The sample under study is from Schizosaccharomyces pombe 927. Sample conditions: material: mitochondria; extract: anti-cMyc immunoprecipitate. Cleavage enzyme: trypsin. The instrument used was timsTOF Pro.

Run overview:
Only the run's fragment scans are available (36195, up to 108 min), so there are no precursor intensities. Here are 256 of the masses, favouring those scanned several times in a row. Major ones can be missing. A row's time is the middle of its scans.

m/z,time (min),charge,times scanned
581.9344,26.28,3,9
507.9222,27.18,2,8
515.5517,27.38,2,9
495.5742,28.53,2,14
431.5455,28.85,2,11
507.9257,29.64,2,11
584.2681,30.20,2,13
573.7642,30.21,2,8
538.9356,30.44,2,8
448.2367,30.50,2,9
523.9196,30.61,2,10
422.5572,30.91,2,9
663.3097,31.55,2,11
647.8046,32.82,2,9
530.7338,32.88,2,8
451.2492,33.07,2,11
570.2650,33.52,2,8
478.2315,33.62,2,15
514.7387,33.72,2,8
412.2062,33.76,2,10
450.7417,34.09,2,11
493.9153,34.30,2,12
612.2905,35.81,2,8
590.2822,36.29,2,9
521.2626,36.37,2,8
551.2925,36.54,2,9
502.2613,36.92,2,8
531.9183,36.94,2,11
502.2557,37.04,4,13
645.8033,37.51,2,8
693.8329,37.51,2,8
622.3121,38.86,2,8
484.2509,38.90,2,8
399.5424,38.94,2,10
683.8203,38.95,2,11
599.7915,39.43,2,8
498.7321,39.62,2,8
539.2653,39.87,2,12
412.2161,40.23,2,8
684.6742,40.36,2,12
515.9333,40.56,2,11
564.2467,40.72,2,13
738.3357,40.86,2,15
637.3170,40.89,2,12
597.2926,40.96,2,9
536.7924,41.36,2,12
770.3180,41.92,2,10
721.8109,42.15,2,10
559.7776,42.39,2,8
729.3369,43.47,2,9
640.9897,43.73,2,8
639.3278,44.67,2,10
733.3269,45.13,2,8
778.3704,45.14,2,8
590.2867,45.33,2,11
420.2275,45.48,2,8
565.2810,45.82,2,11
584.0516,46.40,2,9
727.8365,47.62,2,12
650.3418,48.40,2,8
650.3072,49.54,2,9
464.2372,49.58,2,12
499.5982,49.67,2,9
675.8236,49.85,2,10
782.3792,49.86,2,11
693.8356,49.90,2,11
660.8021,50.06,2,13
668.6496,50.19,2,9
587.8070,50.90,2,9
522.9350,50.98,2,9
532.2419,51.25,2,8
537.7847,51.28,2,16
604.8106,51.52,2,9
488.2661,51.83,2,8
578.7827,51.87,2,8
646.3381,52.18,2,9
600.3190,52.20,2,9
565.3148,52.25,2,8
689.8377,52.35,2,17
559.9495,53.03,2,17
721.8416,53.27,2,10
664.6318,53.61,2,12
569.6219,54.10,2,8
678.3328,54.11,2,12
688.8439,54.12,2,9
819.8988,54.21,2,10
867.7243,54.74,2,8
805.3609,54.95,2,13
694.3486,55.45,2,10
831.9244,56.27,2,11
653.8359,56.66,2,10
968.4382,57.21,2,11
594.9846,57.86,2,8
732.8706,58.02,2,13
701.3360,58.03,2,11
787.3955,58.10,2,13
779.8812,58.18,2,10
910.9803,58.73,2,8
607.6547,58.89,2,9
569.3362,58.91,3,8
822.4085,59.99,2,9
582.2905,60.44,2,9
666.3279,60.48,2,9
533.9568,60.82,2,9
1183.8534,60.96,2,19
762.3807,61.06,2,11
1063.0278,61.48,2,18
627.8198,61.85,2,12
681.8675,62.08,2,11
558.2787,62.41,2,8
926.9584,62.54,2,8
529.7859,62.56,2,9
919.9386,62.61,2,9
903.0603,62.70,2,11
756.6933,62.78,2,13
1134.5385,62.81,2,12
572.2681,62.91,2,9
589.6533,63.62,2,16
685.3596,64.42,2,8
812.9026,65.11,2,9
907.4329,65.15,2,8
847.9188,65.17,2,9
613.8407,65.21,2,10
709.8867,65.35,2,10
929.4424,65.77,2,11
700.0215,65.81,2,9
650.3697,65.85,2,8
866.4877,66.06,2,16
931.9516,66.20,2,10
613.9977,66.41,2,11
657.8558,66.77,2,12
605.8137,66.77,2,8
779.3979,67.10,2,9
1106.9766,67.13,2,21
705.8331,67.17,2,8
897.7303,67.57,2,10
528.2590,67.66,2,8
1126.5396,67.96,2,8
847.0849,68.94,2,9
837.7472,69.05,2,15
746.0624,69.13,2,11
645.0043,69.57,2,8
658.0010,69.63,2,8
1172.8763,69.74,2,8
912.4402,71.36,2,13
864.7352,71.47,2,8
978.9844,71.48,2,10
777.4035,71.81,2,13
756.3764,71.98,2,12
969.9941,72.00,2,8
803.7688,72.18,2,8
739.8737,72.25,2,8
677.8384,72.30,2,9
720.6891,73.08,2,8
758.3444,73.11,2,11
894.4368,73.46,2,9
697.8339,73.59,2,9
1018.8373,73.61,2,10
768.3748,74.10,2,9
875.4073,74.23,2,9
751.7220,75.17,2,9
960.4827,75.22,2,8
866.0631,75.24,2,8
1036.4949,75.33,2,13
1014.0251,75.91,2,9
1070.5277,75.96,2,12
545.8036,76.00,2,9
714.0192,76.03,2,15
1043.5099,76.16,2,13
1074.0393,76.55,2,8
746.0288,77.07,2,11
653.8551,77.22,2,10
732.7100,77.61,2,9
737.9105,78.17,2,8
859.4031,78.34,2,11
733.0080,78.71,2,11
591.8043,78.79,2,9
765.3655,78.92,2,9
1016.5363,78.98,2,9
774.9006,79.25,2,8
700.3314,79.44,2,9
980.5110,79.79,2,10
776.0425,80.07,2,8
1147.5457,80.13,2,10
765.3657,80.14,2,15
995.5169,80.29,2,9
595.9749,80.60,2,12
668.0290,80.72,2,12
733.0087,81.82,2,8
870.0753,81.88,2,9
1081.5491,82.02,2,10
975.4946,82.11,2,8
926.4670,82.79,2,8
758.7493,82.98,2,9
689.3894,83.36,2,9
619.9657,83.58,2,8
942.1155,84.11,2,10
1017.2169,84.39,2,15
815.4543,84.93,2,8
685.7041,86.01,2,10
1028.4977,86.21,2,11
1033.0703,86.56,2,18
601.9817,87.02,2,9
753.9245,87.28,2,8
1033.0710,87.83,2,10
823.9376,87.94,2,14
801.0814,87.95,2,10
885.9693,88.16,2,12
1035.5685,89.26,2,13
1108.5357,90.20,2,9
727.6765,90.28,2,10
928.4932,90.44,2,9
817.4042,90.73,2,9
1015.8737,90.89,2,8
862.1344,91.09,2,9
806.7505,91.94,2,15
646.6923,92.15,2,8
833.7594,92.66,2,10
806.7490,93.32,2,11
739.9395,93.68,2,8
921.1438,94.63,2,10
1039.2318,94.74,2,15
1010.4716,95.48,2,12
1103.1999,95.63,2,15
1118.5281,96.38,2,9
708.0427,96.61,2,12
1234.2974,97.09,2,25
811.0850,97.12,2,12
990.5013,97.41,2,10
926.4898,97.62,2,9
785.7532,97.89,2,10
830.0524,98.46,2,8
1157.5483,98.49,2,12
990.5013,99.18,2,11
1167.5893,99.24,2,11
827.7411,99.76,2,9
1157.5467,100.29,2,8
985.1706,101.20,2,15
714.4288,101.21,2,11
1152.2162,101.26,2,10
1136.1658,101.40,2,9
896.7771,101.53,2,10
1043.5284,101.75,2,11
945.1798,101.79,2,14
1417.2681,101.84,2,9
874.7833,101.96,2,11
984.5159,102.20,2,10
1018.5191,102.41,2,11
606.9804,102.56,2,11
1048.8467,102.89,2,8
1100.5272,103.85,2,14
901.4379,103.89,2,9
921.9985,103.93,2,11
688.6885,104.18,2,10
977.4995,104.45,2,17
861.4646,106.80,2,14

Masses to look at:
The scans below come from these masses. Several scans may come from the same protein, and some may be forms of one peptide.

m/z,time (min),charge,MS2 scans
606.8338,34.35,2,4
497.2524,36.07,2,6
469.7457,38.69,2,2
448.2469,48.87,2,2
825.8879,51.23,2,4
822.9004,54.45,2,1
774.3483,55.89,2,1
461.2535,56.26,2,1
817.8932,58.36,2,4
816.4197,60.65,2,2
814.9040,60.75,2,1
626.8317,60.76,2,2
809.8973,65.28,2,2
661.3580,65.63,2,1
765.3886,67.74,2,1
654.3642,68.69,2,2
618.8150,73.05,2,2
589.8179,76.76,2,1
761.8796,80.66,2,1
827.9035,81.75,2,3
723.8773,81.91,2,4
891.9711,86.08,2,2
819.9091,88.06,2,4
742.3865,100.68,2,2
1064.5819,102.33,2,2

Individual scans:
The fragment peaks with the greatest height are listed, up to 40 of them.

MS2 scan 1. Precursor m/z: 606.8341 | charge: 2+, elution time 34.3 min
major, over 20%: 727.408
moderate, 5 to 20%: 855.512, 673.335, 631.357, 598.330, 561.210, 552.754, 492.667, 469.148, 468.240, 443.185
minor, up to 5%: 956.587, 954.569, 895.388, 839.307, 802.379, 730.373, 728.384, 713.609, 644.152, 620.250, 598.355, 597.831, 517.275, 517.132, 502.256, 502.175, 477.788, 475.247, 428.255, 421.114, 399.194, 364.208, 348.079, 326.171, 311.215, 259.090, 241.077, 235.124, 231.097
Peptide matches:
1) EEVKPIVQDR, probability 0.90
From: Probable pyruvate dehydrogenase protein X component, mitochondrial (SPCC1259.09c, O94709)
Peak annotations:
y6 727.41
b4-H2O 468.24
b2 259.09
p-H2O²⁺ 597.83
y6²⁺ 364.21
a2 231.10
y4 517.28
y8²⁺ 477.79
y7²⁺ 428.26
y8 954.57

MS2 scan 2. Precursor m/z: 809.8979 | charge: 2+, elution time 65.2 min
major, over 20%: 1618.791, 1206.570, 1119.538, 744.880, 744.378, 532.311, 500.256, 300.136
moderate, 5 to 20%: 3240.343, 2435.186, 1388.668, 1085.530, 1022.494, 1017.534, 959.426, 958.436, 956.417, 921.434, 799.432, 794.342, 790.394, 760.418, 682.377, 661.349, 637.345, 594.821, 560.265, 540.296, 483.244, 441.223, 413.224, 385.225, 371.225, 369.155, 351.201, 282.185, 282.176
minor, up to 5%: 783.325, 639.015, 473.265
Peptide matches:
1) MPALSPTMEEGNITK, probability 0.99
From: Probable pyruvate dehydrogenase protein X component, mitochondrial (SPCC1259.09c, O94709)
Peak annotations:
p 1618.79
y10 1119.54
b5 500.26
y14²⁺ 13C 744.88
b3 300.14
y14²⁺ 744.38
y11 1206.57
y5 532.31
b4 413.22
a4 385.23
y6 661.35
y10²⁺ 560.27
y9 1022.49
y8 921.43
b9 958.44
y7 790.39

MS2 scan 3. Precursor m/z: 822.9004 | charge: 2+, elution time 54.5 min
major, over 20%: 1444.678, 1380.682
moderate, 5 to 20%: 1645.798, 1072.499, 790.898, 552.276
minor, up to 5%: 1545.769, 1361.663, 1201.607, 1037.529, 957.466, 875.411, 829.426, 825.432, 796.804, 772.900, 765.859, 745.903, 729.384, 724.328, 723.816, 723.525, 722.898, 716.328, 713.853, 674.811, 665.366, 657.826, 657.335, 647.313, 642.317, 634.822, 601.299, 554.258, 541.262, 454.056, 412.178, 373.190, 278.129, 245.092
Peptide matches:
1) TVPM[+15.9949]KDEYITFER, probability 0.90
From: Probable pyruvate dehydrogenase protein X component, mitochondrial (SPCC1259.09c, O94709)
Peak annotations:
y11 1444.68
y11-CH4SO 1380.68
y4 552.28
p-CH4SO²⁺ 790.90
y8 1072.50
y5 665.37
y7 957.47
PM[+15.9949]K internal 373.19

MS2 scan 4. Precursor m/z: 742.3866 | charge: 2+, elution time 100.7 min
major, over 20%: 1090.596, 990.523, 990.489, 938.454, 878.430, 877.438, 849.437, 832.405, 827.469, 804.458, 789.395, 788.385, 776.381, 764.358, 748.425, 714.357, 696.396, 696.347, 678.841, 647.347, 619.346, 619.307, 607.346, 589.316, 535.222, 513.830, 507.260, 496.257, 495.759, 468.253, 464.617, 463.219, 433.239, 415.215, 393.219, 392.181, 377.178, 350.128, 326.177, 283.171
Peptide matches:
1) ITEALADYLVGVGY, probability 0.90
From: Profilin (cdc3, P39825)
Peak annotations:
b9 990.52
DYL internal 392.18
b7 714.36
b8 877.44
b7-H2O 696.35
b3-H2O 326.18
b4 415.22
y9-H2O 938.45
LADY internal 463.22
y6 607.35
a8 849.44

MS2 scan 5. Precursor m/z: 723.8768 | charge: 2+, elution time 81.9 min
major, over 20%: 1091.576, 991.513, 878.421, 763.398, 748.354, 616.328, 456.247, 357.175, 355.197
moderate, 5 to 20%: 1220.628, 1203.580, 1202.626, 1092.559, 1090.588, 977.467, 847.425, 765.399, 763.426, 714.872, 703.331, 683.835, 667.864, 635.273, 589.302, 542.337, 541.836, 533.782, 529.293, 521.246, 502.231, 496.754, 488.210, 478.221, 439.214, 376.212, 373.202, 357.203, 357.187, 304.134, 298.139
Peptide matches:
1) NLEVLDFSGVEPK, probability 0.99
From: Probable pyruvate dehydrogenase protein X component, mitochondrial (SPCC1259.09c, O94709)
Peak annotations:
y9 991.51
y8 878.42
b3 357.18
y7 763.40
y3-H2O 355.20
y6 616.33
b4 456.25
y3 373.20
y5 529.29
y10 1090.59
p-H2O²⁺ 714.87
b11 1203.58
b4-NH3 439.21

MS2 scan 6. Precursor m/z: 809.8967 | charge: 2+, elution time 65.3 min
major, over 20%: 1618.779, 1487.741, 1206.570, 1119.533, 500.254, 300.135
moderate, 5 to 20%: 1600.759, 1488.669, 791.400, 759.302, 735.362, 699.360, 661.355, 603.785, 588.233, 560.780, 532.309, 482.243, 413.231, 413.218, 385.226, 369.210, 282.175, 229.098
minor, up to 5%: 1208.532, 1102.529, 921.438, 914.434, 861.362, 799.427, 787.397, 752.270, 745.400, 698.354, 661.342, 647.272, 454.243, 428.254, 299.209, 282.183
The same precursor as scan 2 and at about the same time. Recurring here: that scan's b3, b4, b5, y5, y6, y8, y10 and y11.
Peptide matches:
1) MPALSPTMEEGNITK, probability 0.99
From: Probable pyruvate dehydrogenase protein X component, mitochondrial (SPCC1259.09c, O94709)
Peak annotations:
p 1618.78
y14 1487.74
y10 1119.53
b3 300.14
b5 500.25
y11 1206.57
b4 413.22
PTMEE internal 588.23
y5 532.31
a4 385.23
b5-H2O 482.24
PALS internal 369.21
b2 229.10
y6 661.36
y14-H2O²⁺ 735.36
y11²⁺ 603.79
y10-NH3 1102.53
y8 921.44
PAL internal 282.18
b7 698.35

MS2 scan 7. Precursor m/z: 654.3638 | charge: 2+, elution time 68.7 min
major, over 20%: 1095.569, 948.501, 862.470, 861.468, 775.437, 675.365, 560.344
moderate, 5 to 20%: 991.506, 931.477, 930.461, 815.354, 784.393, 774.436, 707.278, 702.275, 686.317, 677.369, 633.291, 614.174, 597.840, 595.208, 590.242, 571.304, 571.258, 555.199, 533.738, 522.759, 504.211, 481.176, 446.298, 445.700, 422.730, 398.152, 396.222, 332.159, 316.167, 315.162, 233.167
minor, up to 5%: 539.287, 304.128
Peptide matches:
1) IVFSSVDNSLVK, probability 0.99
From: Dipeptidyl-peptidase 5 (SPBC1711.12, Q9P778)
Peak annotations:
y10 1095.57
y9 948.50
y6 675.37
y5 560.34
y8 861.47
y7 774.44
y4 446.30
y9-NH3 931.48
y10-H2O²⁺ 539.29

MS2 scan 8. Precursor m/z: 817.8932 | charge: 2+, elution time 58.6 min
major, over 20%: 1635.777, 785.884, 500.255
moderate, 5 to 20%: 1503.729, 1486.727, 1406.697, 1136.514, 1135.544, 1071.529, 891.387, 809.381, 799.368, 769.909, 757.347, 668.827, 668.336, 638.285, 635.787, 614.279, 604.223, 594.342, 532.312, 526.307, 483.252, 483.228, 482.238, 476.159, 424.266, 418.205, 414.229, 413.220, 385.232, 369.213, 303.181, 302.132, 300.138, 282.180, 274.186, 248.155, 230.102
Relative to scan 2, the neutral mass is about 15.99 Da heavier. Shared peaks include scan 2's b3, b4, b5 and y5. Shifted by that mass: scan 2's y10 to 1135.54.
Peptide matches:
1) MPALSPTM[+15.9949]EEGNITK, probability 0.90
From: Probable pyruvate dehydrogenase protein X component, mitochondrial (SPCC1259.09c, O94709)
Peak annotations:
b5 500.26
y14 1503.73
y10-CH4SO 1071.53
y10 1135.54
PAL internal 282.18
b3 300.14
y14-NH3 1486.73
p-NH3²⁺ 809.38
PALS internal 369.21
y5 532.31
y12²⁺ 668.34
b4 413.22
b5-H2O 482.24
y13 1406.70

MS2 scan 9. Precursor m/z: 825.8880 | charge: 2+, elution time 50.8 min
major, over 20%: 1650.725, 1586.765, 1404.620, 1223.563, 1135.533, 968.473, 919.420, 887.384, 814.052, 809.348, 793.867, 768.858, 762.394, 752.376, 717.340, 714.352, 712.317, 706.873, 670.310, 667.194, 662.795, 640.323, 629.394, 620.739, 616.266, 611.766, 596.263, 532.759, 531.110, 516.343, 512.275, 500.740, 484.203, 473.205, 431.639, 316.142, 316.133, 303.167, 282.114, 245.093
Peptide matches:
1) M[+15.9949]PALSPTM[+15.9949]EEGNITK, probability 0.90
From: Probable pyruvate dehydrogenase protein X component, mitochondrial (SPCC1259.09c, O94709)
Peak annotations:
b3 316.13
y14²⁺ 752.38
y10 1135.53
y8-H2O 919.42
b7 714.35
b2 245.09

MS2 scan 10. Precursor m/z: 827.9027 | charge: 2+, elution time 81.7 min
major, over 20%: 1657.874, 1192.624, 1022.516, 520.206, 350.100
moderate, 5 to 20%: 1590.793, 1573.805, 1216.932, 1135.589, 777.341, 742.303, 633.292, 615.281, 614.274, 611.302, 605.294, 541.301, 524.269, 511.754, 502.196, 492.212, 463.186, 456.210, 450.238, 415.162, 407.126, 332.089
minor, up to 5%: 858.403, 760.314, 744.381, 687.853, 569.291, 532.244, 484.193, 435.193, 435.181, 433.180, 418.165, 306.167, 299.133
Peptide matches:
1) DSM[+15.9949]IGLPSNLSDYVK, probability 0.90
From: Probable pyruvate dehydrogenase protein X component, mitochondrial (SPCC1259.09c, O94709)
Peak annotations:
y9 1022.52
b3 350.10
b5 520.21
y11 1192.62
b5-H2O 502.20
y5 611.30
b6 633.29
b6-H2O 615.28
a6 605.29
b4 463.19
b3-H2O 332.09
y10 1135.59
y9²⁺ 511.75
b5-CH4SO 456.21
y4 524.27
a5 492.21
PSNLSD internal 614.27
b6-CH4SO 569.29
a4 435.19
PSN internal 299.13

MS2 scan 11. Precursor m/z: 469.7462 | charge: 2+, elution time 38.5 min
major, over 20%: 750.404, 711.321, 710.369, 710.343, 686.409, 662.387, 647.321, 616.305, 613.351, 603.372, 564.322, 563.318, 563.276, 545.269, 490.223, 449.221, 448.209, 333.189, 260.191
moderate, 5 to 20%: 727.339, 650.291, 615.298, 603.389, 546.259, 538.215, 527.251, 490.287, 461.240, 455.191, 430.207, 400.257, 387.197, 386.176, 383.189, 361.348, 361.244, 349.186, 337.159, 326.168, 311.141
Peptide matches:
1) STM[+15.9949]IETLK, probability 0.90
From: Probable pyruvate dehydrogenase protein X component, mitochondrial (SPCC1259.09c, O94709)
Peak annotations:
y6 750.40
y5 603.37
y6-CH4SO 686.41
y4 490.29
y3 361.24
b6-CH4SO 615.30
p-NH3²⁺ 461.24

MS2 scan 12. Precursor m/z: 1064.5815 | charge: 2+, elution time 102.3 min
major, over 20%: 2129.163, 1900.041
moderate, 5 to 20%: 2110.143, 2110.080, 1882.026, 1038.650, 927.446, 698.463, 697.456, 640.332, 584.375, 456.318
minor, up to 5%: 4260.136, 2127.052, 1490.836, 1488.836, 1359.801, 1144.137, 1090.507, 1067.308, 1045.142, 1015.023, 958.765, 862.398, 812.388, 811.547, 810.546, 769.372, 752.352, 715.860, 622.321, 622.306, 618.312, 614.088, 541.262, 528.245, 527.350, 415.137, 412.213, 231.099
Peptide matches:
1) VEPNSIESAYDLLLGAPIVK, probability 0.99
From: Probable pyruvate dehydrogenase protein X component, mitochondrial (SPCC1259.09c, O94709)
Peak annotations:
y18 1900.04
y4 456.32
b6 640.33
y6 584.38
y18-H2O 1882.03
y10 1038.65
y7 697.46
b9 927.45
b7 769.37
y5 527.35
y14 1488.84
b6-H2O 622.32
b10 1090.51
y8 810.55
PNSIE internal 541.26
b7-NH3 752.35
y13 1359.80

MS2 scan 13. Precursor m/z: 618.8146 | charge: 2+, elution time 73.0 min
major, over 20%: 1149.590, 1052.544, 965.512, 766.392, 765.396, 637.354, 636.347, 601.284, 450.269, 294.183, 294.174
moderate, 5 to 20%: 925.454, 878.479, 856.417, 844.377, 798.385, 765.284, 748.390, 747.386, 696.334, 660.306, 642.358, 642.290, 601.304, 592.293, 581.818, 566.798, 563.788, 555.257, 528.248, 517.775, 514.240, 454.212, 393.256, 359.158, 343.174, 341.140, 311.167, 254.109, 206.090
Peptide matches:
1) SPSSIEWGVFK, probability 0.99
From: Dipeptidyl-peptidase 5 (SPBC1711.12, Q9P778)
Peak annotations:
y10 1149.59
y9 1052.54
y8 965.51
y5 636.35
y6 765.40
b6 601.28
y2 294.18
y4 450.27
b4 359.16
b4-H2O 341.14
b3-H2O 254.11
b9-H2O 925.45
y7 878.48
y10-NH3²⁺ 566.80
y3 393.26
y6-H2O 747.39
b8 844.38
y9-H2O²⁺ 517.78

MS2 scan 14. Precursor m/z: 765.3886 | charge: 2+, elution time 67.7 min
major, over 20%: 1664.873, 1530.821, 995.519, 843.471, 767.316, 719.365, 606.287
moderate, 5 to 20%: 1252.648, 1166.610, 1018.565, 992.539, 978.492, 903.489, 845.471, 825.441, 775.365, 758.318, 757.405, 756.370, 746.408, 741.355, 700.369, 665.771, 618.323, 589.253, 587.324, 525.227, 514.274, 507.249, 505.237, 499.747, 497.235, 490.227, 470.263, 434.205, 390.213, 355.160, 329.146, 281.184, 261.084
Peptide matches:
1) YNSGIYLLNESTR, probability 0.90
From: Dipeptidyl-peptidase 5 (SPBC1711.12, Q9P778)
Peak annotations:
y8 995.52
y6 719.37
y5 606.29
y8-NH3 978.49
y11-NH3²⁺ 618.32
y11 1252.65
LLNE internal 470.26
b2-NH3 261.08
p-H2O²⁺ 756.37
y5-NH3 589.25

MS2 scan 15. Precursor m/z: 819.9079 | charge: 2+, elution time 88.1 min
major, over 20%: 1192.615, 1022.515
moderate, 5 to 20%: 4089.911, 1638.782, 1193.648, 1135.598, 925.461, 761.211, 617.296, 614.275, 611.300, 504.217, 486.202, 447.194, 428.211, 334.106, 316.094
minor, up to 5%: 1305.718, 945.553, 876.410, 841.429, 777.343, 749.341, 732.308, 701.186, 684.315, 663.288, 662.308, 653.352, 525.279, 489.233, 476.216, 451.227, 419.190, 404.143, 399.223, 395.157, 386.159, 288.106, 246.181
Against scan 10, the neutral mass is about 15.99 Da lighter. The peaks in common include scan 10's y5, y9, y10 and y11. Shifted by that mass: that scan's b3 to 334.11, b4 to 447.19, b5 to 504.22, b6 to 617.30.
Peptide matches:
1) DSMIGLPSNLSDYVK, probability 0.99
From: Probable pyruvate dehydrogenase protein X component, mitochondrial (SPCC1259.09c, O94709)
Peak annotations:
y9 1022.52
y11 1192.62
b3-H2O 316.09
y5 611.30
b5 504.22
y10 1135.60
b5-H2O 486.20
PSNLSD internal 614.28
y8 925.46
b3 334.11
b4 447.19
b6 617.30
a5 476.22
y12²⁺ 653.35
y12 1305.72
y2 246.18

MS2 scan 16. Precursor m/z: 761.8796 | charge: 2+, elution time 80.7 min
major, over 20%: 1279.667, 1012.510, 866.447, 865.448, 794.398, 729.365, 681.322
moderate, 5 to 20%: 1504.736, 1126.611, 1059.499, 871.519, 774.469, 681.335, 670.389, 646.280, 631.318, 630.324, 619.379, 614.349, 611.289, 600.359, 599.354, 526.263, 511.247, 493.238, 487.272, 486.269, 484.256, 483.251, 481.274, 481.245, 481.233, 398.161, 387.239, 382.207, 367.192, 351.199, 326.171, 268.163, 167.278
Peptide matches:
1) GGEPGLFAIAENYGK, probability 0.99
From: Dipeptidyl-peptidase 5 (SPBC1711.12, Q9P778)
Peak annotations:
y12 1279.67
y6 681.32
y9 1012.51
y7 794.40
y8 865.45
b8 729.37
PGLFA internal 486.27
b5 398.16
b6 511.25
y4 481.25
PGLFAI internal 599.35
y3 367.19
b6-H2O 493.24

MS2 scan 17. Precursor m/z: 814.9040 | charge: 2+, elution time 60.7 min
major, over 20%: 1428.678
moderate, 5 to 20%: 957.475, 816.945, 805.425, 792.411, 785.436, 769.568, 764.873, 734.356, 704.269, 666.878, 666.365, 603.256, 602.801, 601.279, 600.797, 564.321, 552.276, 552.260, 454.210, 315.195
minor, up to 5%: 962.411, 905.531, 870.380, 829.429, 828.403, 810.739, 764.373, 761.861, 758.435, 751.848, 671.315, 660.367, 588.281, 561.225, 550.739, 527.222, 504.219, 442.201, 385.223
Peptide matches:
1) TVPMKDEYITFER, probability 0.90
From: Probable pyruvate dehydrogenase protein X component, mitochondrial (SPCC1259.09c, O94709)
Peak annotations:
y11 1428.68
y9²⁺ 600.80
y4 552.28
y12²⁺ 13C 764.87
y12²⁺ 764.37

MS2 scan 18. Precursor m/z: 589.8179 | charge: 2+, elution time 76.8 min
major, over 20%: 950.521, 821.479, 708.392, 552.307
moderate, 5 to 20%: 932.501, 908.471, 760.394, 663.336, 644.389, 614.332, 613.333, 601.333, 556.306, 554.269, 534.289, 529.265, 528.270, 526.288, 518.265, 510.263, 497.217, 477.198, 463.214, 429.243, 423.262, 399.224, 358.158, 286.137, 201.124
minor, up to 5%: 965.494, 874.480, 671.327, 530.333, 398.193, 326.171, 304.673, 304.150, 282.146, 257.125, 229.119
Peptide matches:
1) DIELGVEYIK, probability 0.99
From: Dipeptidyl-peptidase 5 (SPBC1711.12, Q9P778)
Peak annotations:
y6 708.39
y4 552.31
y7 821.48
y8 950.52
y3 423.26
b3 358.16
y4-H2O 534.29
y8-H2O 932.50
ELGV internal 399.22
a2 201.12
b5-H2O 510.26
b5 528.27
b2 229.12

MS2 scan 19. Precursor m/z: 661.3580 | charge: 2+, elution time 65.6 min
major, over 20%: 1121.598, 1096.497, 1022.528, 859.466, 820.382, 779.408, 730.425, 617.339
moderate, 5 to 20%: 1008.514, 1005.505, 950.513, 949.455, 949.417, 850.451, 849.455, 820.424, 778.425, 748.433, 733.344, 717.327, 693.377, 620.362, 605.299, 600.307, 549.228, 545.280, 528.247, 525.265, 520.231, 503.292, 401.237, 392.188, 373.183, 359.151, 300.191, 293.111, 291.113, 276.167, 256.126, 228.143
Peptide matches:
1) TVVYEINLNTR, probability 0.99
From: Dipeptidyl-peptidase 5 (SPBC1711.12, Q9P778)
Peak annotations:
y8 1022.53
y7 859.47
y9 1121.60
y6 730.43
y5 617.34
y2 276.17
y4 503.29
y3-NH3 373.18
b3 300.19
y8-NH3 1005.51
y5-NH3 600.31

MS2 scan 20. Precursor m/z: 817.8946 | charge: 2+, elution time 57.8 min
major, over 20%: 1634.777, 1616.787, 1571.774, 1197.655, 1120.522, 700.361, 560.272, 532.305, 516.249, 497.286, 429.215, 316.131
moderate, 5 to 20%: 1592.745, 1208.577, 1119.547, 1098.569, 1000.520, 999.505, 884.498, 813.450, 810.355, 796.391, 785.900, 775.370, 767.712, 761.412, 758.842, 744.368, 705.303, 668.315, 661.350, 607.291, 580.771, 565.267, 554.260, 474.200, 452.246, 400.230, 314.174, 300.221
Relative to scan 9, this peptide measures about 15.99 Da lighter. Recurring here: scan 9's b3. Shifted by that mass, divided by the ion's charge: that scan's y10 to 1119.55, y14²⁺ to 744.37.
Peptide matches:
1) M[+15.9949]PALSPTMEEGNITK, probability 0.90
From: Probable pyruvate dehydrogenase protein X component, mitochondrial (SPCC1259.09c, O94709)
Peak annotations:
p 1634.78
b5 516.25
b4 429.22
y5 532.31
y10²⁺ 560.27
b3 316.13
y14²⁺ 744.37
b5-CH4SO 452.25
y6 661.35
y10 1119.55

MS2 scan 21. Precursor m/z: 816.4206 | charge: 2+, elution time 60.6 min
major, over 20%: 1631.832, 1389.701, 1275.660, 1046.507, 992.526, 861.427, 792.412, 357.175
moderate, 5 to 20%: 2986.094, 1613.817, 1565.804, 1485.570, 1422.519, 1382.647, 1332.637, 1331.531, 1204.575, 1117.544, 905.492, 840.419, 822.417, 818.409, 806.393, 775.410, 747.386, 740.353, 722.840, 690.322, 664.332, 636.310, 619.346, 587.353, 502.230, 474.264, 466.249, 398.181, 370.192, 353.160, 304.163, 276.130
Peptide matches:
1) IENPWSIPATGPHGR, probability 0.90
From: Probable pyruvate dehydrogenase protein X component, mitochondrial (SPCC1259.09c, O94709)
Peak annotations:
y8 792.41
y12 1275.66
p 1631.83
y13 1389.70
y10 992.53
b3 357.18
y9 905.49
b7-H2O 822.42
NPW internal 398.18
b7 840.42
y4 466.25

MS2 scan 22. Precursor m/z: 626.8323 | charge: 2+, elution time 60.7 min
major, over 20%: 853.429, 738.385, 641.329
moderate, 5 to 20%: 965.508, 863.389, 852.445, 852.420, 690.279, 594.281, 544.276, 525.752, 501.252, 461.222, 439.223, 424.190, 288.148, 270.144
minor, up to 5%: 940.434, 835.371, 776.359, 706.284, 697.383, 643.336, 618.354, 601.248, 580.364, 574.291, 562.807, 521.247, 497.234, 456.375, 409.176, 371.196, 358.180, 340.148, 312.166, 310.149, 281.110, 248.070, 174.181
Peptide matches:
1) SSLINPPYYAK, probability 0.99
From: Dipeptidyl-peptidase 5 (SPBC1711.12, Q9P778)
Peak annotations:
y6 738.39
y5 641.33
y7 852.42
y4 544.28
y8 965.51
b3-H2O 270.14

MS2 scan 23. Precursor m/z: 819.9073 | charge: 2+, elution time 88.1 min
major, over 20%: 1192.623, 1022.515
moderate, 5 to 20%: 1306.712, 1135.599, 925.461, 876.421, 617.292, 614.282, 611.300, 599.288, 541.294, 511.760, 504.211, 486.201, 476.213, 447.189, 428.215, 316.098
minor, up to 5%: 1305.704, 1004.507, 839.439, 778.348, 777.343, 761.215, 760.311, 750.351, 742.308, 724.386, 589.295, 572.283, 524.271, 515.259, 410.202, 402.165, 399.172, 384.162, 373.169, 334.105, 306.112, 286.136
The same precursor as scan 15 and at about the same time. The peaks in common include that scan's b5, b6, y5, y8, y9, y10, y11 and y12.
Peptide matches:
1) DSMIGLPSNLSDYVK, probability 0.99
From: Probable pyruvate dehydrogenase protein X component, mitochondrial (SPCC1259.09c, O94709)
Peak annotations:
y9 1022.52
y11 1192.62
b5 504.21
b6 617.29
b5-H2O 486.20
y10 1135.60
b3-H2O 316.10
y5 611.30
y8 925.46
b4 447.19
a5 476.21
y9²⁺ 511.76
b6-H2O 599.29
b3 334.11
y6 724.39
y9-H2O 1004.51
a3 306.11
y4 524.27
y12 1305.70

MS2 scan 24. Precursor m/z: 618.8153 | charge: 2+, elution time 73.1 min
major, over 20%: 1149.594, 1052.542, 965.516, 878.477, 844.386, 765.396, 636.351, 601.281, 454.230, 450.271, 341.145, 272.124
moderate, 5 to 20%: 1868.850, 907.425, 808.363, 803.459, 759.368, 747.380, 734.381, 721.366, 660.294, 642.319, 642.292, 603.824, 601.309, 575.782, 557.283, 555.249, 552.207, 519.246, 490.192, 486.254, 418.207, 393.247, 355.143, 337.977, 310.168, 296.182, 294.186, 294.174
The same precursor as scan 13 and at about the same time. Recurring here: that scan's y3, y4, y5, y6, y7, y8, y9 and y10.
Peptide matches:
1) SPSSIEWGVFK, probability 0.99
From: Dipeptidyl-peptidase 5 (SPBC1711.12, Q9P778)
Peak annotations:
y6 765.40
y10 1149.59
y5 636.35
y9 1052.54
y8 965.52
y7 878.48
y4 450.27
b3 272.12
b6 601.28
b4-H2O 341.15
b8 844.39
b5-H2O 454.23
y5-NH3²⁺ 310.17
y6-H2O 747.38
y3 393.25

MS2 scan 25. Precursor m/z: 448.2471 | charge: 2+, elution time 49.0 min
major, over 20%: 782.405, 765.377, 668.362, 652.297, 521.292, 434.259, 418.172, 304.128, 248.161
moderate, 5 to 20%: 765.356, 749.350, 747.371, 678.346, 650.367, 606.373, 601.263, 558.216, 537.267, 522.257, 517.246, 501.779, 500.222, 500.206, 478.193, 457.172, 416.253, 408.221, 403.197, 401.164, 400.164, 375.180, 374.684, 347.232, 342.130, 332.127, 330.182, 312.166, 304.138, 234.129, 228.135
Peptide matches:
1) LNFSSVTK, probability 0.99
From: Probable pyruvate dehydrogenase protein X component, mitochondrial (SPCC1259.09c, O94709)
Peak annotations:
y6 668.36
y7 782.41
y5 521.29
y4 434.26
y7-NH3 765.38
y2 248.16
y3 347.23
y4-H2O 416.25
b2 228.14

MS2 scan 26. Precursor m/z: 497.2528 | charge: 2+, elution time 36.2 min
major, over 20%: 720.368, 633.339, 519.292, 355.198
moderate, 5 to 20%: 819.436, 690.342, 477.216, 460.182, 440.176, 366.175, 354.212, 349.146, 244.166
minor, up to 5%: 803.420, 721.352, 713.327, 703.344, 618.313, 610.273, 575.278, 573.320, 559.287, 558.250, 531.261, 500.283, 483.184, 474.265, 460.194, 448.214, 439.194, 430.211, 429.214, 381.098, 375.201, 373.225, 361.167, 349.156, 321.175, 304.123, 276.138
Peptide matches:
1) SSVSNFQPK, probability 0.99
From: Probable pyruvate dehydrogenase protein X component, mitochondrial (SPCC1259.09c, O94709)
Peak annotations:
y6 720.37
y3-NH3 355.20
y5 633.34
y4 519.29
y7 819.44
y2 244.17
y3-H2O 354.21
y6-NH3 703.34

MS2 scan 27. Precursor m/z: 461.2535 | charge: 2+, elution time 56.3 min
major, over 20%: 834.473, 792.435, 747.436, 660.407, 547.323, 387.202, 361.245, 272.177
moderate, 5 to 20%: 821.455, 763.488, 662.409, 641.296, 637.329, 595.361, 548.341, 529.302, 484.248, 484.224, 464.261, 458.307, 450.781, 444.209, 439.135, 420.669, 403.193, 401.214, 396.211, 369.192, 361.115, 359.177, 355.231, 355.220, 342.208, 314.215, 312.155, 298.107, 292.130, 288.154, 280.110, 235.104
Peptide matches:
1) SSSLWLTK, probability 0.99
From: Dipeptidyl-peptidase 5 (SPBC1711.12, Q9P778)
Peak annotations:
y4 547.32
y3 361.25
y6 747.44
y7 834.47
y5 660.41
SLW internal 387.20
SLW-H2O internal 369.19
SSL internal 288.15

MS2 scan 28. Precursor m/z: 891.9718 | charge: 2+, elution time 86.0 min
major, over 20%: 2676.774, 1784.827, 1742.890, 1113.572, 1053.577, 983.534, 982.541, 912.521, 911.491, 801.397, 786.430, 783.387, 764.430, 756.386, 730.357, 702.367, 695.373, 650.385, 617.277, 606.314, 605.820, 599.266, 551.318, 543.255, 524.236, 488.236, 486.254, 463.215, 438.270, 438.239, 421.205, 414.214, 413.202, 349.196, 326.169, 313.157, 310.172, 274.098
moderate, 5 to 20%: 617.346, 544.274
Peptide matches:
1) LTESEGIAAFNVLQYK, probability 0.99
From: Dipeptidyl-peptidase 5 (SPBC1711.12, Q9P778)
Peak annotations:
y4 551.32
y9 1053.58
b3-H2O 326.17
y7 911.49
b6 617.28
b6-H2O 599.27
b8-H2O 783.39
y8 982.54
y6 764.43
b4-H2O 413.20
b8 801.40
y3 438.24
y3-NH3 421.21
y2 310.17
y5 650.39
b7 730.36
a7 702.37

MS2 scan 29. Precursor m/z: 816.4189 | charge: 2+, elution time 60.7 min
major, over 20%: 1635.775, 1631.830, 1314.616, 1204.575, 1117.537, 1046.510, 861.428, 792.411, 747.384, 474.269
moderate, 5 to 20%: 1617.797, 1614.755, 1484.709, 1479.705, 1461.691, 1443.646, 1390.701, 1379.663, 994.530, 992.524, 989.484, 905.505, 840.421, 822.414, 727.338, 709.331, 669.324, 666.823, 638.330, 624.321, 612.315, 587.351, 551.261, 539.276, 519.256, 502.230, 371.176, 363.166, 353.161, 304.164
The same precursor as scan 21 and at about the same time. The peaks in common include scan 21's b7, y8 and y10.
Peptide matches:
1) IENPWSIPATGPHGR, probability 0.90
From: Probable pyruvate dehydrogenase protein X component, mitochondrial (SPCC1259.09c, O94709)
Peak annotations:
y8 792.41
p 1631.83
y12²⁺ 638.33
y6 624.32
b7-H2O 822.41
b7 840.42
b6 727.34
b6-H2O 709.33
y10 992.52

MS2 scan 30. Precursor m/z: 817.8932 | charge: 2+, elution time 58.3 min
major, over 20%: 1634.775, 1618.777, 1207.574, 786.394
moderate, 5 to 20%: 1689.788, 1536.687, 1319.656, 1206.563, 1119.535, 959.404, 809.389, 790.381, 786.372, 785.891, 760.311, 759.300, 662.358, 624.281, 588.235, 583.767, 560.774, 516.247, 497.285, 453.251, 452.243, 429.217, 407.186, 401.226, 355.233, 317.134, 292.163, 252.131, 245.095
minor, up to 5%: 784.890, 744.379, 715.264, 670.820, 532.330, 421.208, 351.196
Same precursor as scan 20 and at about the same time. Recurring here: that scan's b4, b5, y10 and y14²⁺.
Peptide matches:
1) M[+15.9949]PALSPTMEEGNITK, probability 0.90
From: Probable pyruvate dehydrogenase protein X component, mitochondrial (SPCC1259.09c, O94709)
Peak annotations:
p 1634.78
p-CH4SO²⁺ 13C 786.39
b5 516.25
p-CH4SO²⁺ 785.89
y10 1119.54
b4 429.22
p-NH3²⁺ 809.39
y12 1319.66
PTMEE internal 588.24
y7 790.38
b2 245.10
y11 1206.56
y14²⁺ 744.38

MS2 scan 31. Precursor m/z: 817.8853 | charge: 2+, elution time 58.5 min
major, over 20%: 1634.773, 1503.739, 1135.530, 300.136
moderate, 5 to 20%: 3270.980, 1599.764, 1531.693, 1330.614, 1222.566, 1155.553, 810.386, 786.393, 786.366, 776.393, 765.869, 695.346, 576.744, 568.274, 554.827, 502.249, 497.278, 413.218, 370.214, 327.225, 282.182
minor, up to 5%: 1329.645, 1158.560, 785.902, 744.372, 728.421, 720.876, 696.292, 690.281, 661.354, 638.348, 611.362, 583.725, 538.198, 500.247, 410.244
Same precursor as scan 8 and at about the same time. The peaks in common include scan 8's b3, b4, b5, y10 and y14.
Peptide matches:
1) MPALSPTM[+15.9949]EEGNITK, probability 0.90
From: Probable pyruvate dehydrogenase protein X component, mitochondrial (SPCC1259.09c, O94709)
Peak annotations:
p 1634.77
b3 300.14
y14 1503.74
y10 1135.53
y11 1222.57
y10²⁺ 568.27
b4 413.22
PAL internal 282.18
y6 661.35
b5 500.25
y11-CH4SO 1158.56

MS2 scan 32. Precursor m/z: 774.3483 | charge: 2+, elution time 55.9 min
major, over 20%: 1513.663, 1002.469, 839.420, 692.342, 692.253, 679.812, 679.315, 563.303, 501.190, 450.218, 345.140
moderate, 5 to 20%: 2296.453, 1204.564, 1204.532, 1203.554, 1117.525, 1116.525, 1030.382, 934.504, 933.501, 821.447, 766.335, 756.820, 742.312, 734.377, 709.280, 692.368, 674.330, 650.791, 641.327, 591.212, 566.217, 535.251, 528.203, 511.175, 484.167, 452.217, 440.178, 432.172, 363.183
Peptide matches:
1) TENSNYFEISSEK, probability 0.99
From: Dipeptidyl-peptidase 5 (SPBC1711.12, Q9P778)
Peak annotations:
y7 839.42
y6 692.34
y5 563.30
y4 450.22
y8 1002.47
b6-NH3 692.25
b3 345.14
b6 709.28
y6-H2O 674.33
YFE internal 440.18
y10 13C 1204.56
y3 363.18
y9 1116.53
b4 432.17
y10 1203.55
b5-H2O 528.20
y11-NH3²⁺ 650.79

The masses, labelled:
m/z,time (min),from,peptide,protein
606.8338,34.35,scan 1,EEVKPIVQDR,SPCC1259.09c
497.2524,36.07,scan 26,SSVSNFQPK,SPCC1259.09c
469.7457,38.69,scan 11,STM[+15.9949]IETLK,SPCC1259.09c
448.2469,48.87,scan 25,LNFSSVTK,SPCC1259.09c
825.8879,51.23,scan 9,M[+15.9949]PALSPTM[+15.9949]EEGNITK,SPCC1259.09c
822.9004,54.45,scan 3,TVPM[+15.9949]KDEYITFER,SPCC1259.09c
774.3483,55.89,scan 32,TENSNYFEISSEK,SPBC1711.12
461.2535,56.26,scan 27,SSSLWLTK,SPBC1711.12
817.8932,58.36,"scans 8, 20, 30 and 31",M[+15.9949]PALSPTMEEGNITK,SPCC1259.09c
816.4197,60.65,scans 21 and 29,IENPWSIPATGPHGR,SPCC1259.09c
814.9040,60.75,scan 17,TVPMKDEYITFER,SPCC1259.09c
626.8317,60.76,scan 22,SSLINPPYYAK,SPBC1711.12
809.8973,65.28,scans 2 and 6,MPALSPTMEEGNITK,SPCC1259.09c
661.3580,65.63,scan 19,TVVYEINLNTR,SPBC1711.12
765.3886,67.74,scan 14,YNSGIYLLNESTR,SPBC1711.12
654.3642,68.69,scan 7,IVFSSVDNSLVK,SPBC1711.12
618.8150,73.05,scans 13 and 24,SPSSIEWGVFK,SPBC1711.12
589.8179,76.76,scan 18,DIELGVEYIK,SPBC1711.12
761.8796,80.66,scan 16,GGEPGLFAIAENYGK,SPBC1711.12
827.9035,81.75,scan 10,DSM[+15.9949]IGLPSNLSDYVK,SPCC1259.09c
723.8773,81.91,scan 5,NLEVLDFSGVEPK,SPCC1259.09c
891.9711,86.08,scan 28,LTESEGIAAFNVLQYK,SPBC1711.12
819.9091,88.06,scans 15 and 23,DSMIGLPSNLSDYVK,SPCC1259.09c
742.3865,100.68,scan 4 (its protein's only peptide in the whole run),ITEALADYLVGVGY,cdc3 (rests on one peptide)
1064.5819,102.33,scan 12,VEPNSIESAYDLLLGAPIVK,SPCC1259.09c

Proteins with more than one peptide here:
- Scans 1, 2, 3, 5, 6, 8, 9, 10, 11, 12, 15, 17, 20, 21, 23, 25, 26, 29, 30 and 31: 10 peptides of Probable pyruvate dehydrogenase protein X component, mitochondrial (SPCC1259.09c, O94709). These scans cover residues 40-54, 138-147, 182-196, 223-235, 249-269, 311-330, 333-341 and 358-380 of its 456 residues.
- Scans 7, 13, 14, 16, 18, 19, 22, 24, 27, 28 and 32: 10 peptides of Dipeptidyl-peptidase 5 (SPBC1711.12, Q9P778). These scans cover residues 61-73, 143-154, 190-202, 249-259, 320-345, 375-393, 509-518 and 620-635 of its 683 residues.